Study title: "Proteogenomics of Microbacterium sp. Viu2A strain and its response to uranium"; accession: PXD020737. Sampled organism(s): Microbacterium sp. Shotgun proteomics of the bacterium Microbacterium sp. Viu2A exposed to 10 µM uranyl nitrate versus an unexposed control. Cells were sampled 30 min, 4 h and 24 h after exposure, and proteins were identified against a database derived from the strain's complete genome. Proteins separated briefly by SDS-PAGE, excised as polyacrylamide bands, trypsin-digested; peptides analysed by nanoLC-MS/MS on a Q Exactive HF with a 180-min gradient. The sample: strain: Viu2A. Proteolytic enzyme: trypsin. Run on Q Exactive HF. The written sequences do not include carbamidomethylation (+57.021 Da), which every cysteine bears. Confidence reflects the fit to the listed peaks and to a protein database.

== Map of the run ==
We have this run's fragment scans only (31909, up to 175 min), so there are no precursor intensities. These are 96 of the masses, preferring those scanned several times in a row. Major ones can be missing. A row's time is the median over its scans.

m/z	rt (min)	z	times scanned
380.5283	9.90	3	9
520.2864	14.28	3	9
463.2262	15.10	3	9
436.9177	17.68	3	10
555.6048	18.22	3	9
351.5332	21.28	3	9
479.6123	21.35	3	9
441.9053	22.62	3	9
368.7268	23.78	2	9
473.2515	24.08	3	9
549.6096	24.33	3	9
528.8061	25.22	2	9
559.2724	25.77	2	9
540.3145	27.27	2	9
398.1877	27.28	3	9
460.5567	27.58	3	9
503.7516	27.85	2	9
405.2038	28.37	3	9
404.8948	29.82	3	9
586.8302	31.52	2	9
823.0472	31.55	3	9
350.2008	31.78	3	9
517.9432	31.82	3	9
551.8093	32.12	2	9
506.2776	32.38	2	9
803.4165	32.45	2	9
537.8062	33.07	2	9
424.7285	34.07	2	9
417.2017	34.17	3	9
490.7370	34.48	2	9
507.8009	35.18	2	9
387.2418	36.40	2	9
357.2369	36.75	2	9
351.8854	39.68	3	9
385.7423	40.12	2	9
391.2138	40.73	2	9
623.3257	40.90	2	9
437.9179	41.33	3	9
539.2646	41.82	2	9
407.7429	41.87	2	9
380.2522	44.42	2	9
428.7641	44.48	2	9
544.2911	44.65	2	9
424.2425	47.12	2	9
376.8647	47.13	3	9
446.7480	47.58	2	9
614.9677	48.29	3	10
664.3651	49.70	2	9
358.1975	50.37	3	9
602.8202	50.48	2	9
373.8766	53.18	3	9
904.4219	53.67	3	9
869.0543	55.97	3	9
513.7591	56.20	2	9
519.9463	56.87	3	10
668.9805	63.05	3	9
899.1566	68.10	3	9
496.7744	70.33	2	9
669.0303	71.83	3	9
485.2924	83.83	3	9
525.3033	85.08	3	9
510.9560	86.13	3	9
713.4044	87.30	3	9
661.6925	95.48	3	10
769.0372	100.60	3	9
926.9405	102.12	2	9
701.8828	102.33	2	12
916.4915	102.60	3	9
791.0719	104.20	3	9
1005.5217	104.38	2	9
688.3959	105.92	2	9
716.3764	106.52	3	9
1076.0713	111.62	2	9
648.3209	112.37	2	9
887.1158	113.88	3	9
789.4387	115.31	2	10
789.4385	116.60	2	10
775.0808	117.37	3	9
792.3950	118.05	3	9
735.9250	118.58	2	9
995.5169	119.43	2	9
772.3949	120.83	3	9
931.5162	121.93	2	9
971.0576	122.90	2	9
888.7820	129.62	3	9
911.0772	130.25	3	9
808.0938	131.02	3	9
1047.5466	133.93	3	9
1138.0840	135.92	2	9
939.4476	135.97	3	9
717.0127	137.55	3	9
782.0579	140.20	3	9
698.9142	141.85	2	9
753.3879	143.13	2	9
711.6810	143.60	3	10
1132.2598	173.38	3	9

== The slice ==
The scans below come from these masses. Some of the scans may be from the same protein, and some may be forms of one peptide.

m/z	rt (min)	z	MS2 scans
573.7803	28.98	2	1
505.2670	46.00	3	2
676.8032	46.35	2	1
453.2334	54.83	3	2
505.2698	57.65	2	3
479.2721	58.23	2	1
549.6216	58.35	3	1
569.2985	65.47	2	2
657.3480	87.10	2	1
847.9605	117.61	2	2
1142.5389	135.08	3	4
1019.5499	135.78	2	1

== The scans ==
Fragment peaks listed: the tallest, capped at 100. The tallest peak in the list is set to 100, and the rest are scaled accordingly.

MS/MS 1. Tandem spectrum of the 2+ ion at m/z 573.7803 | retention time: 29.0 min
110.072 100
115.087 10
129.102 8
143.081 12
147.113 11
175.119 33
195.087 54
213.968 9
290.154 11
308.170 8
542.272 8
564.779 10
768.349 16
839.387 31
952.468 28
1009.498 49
Proposed peptides:
#1 HGLAYVSEDR (99%)
Protein: Sugar ABC transporter ATP-binding protein (gguA, A0ACD4BAS7, Microbacterium maritypicum)
Interpreted peaks: 175.119 (y(1)) | 768.349 (y(6)) | 839.387 (y(7)) | 952.468 (y(8)) | 1009.498 (y(9)) | 195.087 (b(2)) | 308.170 (b(3)) | 542.272 (b(5)) | 564.779 (prec-H2O++) | 110.072 (imm. H)

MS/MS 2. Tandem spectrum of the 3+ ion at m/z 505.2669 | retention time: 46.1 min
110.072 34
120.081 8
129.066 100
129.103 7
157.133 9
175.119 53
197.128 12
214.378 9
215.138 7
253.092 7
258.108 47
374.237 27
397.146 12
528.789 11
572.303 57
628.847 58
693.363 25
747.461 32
Proposed peptides:
#1 GAELSGHDGVLFRR (90%)
Protein: 2,3,4,5-tetrahydropyridine-2,6-dicarboxylate N-succinyltransferase (dapD, A0AAD3ZZT7, Microbacterium maritypicum)
Interpreted peaks: 175.119 (y(1)) | 747.461 (y(6)) | 374.237 (y(6)++) | 528.789 (y(9)++) | 572.303 (y(10)++) | 628.847 (y(11)++) | 693.363 (y(12)++) | 129.066 (b(2)) | 258.108 (b(3)) | 253.092 (internal HD) | 397.146 (internal SGHD) | 110.072 (imm. H) | 120.081 (imm. F)

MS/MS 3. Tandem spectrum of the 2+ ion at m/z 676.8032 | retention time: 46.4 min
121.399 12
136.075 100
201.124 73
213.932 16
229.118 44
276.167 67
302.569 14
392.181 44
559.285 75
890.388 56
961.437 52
Proposed peptides:
#1 DLYASEDPADTR (90%)
Protein: Phosphoribosylaminoimidazole-succinocarboxamide synthase (purC, A0A4Y4B7G7, Microbacterium maritypicum)
Interpreted peaks: 276.167 (y(2)) | 559.285 (y(5)) | 890.388 (y(8)) | 229.118 (b(2)) | 392.181 (b(3)) | 201.124 (a(2)) | 136.075 (imm. Y)

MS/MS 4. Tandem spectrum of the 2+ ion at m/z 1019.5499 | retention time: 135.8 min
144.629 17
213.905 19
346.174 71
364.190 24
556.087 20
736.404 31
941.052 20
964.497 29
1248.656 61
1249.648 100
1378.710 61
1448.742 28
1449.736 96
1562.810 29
Proposed peptides:
#1 YSLLLAEGGGIIDDVIAYR (90%)
Protein: Aminomethyltransferase (gcvT, A0A4Y4B4X4, Microbacterium maritypicum)
Interpreted peaks: 736.404 (y(6)) | 964.497 (y(8)) | 1248.656 (y(12)) | 1448.742 (y(14)) | 364.190 (b(3)) | 346.174 (b(3)-H2O)

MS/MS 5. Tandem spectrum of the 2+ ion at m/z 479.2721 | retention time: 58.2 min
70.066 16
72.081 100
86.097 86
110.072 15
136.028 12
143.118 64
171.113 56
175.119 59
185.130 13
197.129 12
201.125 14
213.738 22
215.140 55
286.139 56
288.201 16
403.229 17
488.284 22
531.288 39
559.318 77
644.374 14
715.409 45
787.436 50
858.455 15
Proposed peptides:
#1 VADLAAELR (99%)
Protein: 2-amino-4-hydroxy-6-hydroxymethyldihydropteridine diphosphokinase (MLI01_26910, A0A4Y4B887, Microbacterium maritypicum)
Interpreted peaks: 175.119 (y(1)) | 288.201 (y(2)) | 488.284 (y(4)) | 559.318 (y(5)) | 787.436 (y(7)) | 858.455 (y(8)) | 171.113 (b(2)) | 286.139 (b(3)) | 143.118 (a(2)) | 185.130 (internal LA) | 72.081 (imm. V) | 86.097 (imm. L/I)

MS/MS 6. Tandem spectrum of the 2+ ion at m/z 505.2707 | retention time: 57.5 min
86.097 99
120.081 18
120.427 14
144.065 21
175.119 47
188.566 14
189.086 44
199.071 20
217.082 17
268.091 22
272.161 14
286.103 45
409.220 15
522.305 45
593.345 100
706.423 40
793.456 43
Proposed peptides:
#1 DTSLAIYAR (99%)
Protein: Phosphoribosylaminoimidazole-succinocarboxamide synthase (purC, A0A4Y4B7G7, Microbacterium maritypicum)
Interpreted peaks: 175.119 (y(1)) | 409.220 (y(3)) | 522.305 (y(4)) | 593.345 (y(5)) | 706.423 (y(6)) | 793.456 (y(7)) | 217.082 (b(2)) | 199.071 (b(2)-H2O) | 286.103 (b(3)-H2O) | 189.086 (a(2)) | 272.161 (internal SLA) | 86.097 (imm. L/I)

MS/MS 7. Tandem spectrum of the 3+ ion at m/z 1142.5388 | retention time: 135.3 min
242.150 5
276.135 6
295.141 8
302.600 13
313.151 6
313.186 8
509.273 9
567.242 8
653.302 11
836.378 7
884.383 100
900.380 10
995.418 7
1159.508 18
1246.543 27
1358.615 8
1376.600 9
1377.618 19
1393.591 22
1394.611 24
Proposed peptides: no reliable match

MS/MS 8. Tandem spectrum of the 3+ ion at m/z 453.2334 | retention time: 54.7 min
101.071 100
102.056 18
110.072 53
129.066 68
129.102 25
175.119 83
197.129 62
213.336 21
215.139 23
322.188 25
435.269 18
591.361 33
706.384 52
Relative to scan 2, the neutral mass is about 156.10 Da lighter. The peaks in common include that scan's b(2) and y(1). Moved by the same mass: scan 2's y(6) to 591.361 (y(5) here).
Proposed peptides:
#1 GAELSGHDGVLFR (99%)
Protein: 2,3,4,5-tetrahydropyridine-2,6-dicarboxylate N-succinyltransferase (dapD, A0AAD3ZZT7, Microbacterium maritypicum)
Interpreted peaks: 175.119 (y(1)) | 322.188 (y(2)) | 435.269 (y(3)) | 591.361 (y(5)) | 706.384 (y(6)) | 129.066 (b(2)) | 101.071 (a(2)) | 102.056 (imm. E) | 110.072 (imm. H)

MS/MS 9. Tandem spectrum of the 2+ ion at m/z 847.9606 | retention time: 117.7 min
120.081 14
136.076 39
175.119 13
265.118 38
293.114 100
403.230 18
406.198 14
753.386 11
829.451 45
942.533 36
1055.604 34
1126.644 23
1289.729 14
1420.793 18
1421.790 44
Proposed peptides:
#1 YEIYAIINQLAAQGK (99%)
Protein: Sugar ABC transporter ATP-binding protein (gguA, A0ACD4BAS7, Microbacterium maritypicum)
Interpreted peaks: 403.230 (y(4)) | 829.451 (y(8)) | 942.533 (y(9)) | 1055.604 (y(10)) | 1126.644 (y(11)) | 1289.729 (y(12)) | 293.114 (b(2)) | 406.198 (b(3)) | 753.386 (b(6)) | 265.118 (a(2)) | 136.076 (imm. Y)

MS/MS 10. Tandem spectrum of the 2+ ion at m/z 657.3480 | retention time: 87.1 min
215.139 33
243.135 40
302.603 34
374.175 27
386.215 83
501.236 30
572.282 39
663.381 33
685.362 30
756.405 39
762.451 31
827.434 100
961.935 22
Proposed peptides:
#1 ELMIAAIADGPGR (99%)
Protein: 3-phosphoshikimate 1-carboxyvinyltransferase (aroA, A0AAD3X473, Microbacterium maritypicum)
Interpreted peaks: 386.215 (y(4)) | 501.236 (y(5)) | 572.282 (y(6)) | 685.362 (y(7)) | 756.405 (y(8)) | 827.434 (y(9)) | 243.135 (b(2)) | 374.175 (b(3)) | 215.139 (a(2))

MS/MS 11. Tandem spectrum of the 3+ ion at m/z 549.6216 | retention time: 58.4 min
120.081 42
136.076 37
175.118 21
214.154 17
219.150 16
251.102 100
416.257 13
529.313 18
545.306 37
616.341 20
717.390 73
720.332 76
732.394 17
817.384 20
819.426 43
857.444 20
Proposed peptides:
#1 YLRDGDPLTAEQLR (99%)
Protein: DivIVA domain-containing protein (PWF71_08850, A0AAJ5V8V8, Microbacterium maritypicum)
Interpreted peaks: 175.118 (y(1)) | 416.257 (y(3)) | 545.306 (y(4)) | 616.341 (y(5)) | 717.390 (y(6)) | 720.332 (b(6)) | 817.384 (b(7)) | 136.076 (imm. Y)

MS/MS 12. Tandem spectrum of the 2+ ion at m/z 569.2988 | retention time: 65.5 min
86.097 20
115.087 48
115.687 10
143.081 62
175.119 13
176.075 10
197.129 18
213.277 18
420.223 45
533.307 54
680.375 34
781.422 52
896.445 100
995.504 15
Proposed peptides:
#1 AAVDTFLSSAR (99%)
Protein: DivIVA domain-containing protein (PWF71_08850, A0AAJ5V8V8, Microbacterium maritypicum)
Interpreted peaks: 175.119 (y(1)) | 420.223 (y(4)) | 533.307 (y(5)) | 680.375 (y(6)) | 781.422 (y(7)) | 896.445 (y(8)) | 995.504 (y(9)) | 143.081 (b(2)) | 115.087 (a(2)) | 86.097 (imm. L/I)

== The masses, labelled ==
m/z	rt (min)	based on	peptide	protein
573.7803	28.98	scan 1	HGLAYVSEDR	gguA
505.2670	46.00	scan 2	GAELSGHDGVLFRR	dapD
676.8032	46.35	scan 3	DLYASEDPADTR	purC
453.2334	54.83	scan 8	GAELSGHDGVLFR	dapD
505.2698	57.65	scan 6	DTSLAIYAR	purC
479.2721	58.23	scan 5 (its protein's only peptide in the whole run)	VADLAAELR	2-amino-4-hydroxy-6-hydroxymethyldihydropteridine diphosphokinase (A0A4Y4B887) (rests on one peptide)
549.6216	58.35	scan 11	YLRDGDPLTAEQLR	DivIVA domain-containing protein (A0AAJ5V8V8)
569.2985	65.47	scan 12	AAVDTFLSSAR	DivIVA domain-containing protein (A0AAJ5V8V8)
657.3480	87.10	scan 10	ELMIAAIADGPGR	aroA
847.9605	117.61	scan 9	YEIYAIINQLAAQGK	gguA
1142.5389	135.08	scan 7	not assigned	-
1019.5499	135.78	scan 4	YSLLLAEGGGIIDDVIAYR	gcvT

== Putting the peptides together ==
- Scans 1 and 9: 2 peptides of Sugar ABC transporter ATP-binding protein (gguA, A0ACD4BAS7, Microbacterium maritypicum). These scans cover residues 341-350 and 445-459 of its 513 residues.
- Scans 2 and 8: 2 peptides of 2,3,4,5-tetrahydropyridine-2,6-dicarboxylate N-succinyltransferase (dapD, A0AAD3ZZT7, Microbacterium maritypicum). These scans cover residues 279-292 of its 317 residues.
- Scans 3 and 6: 2 peptides of Phosphoribosylaminoimidazole-succinocarboxamide synthase (purC, A0A4Y4B7G7, Microbacterium maritypicum). These scans cover residues 25-36 and 181-189 of its 292 residues.
- Scans 11 and 12: 2 peptides of DivIVA domain-containing protein (PWF71_08850, A0AAJ5V8V8, Microbacterium maritypicum). These scans cover residues 30-40 and 148-161 of its 192 residues.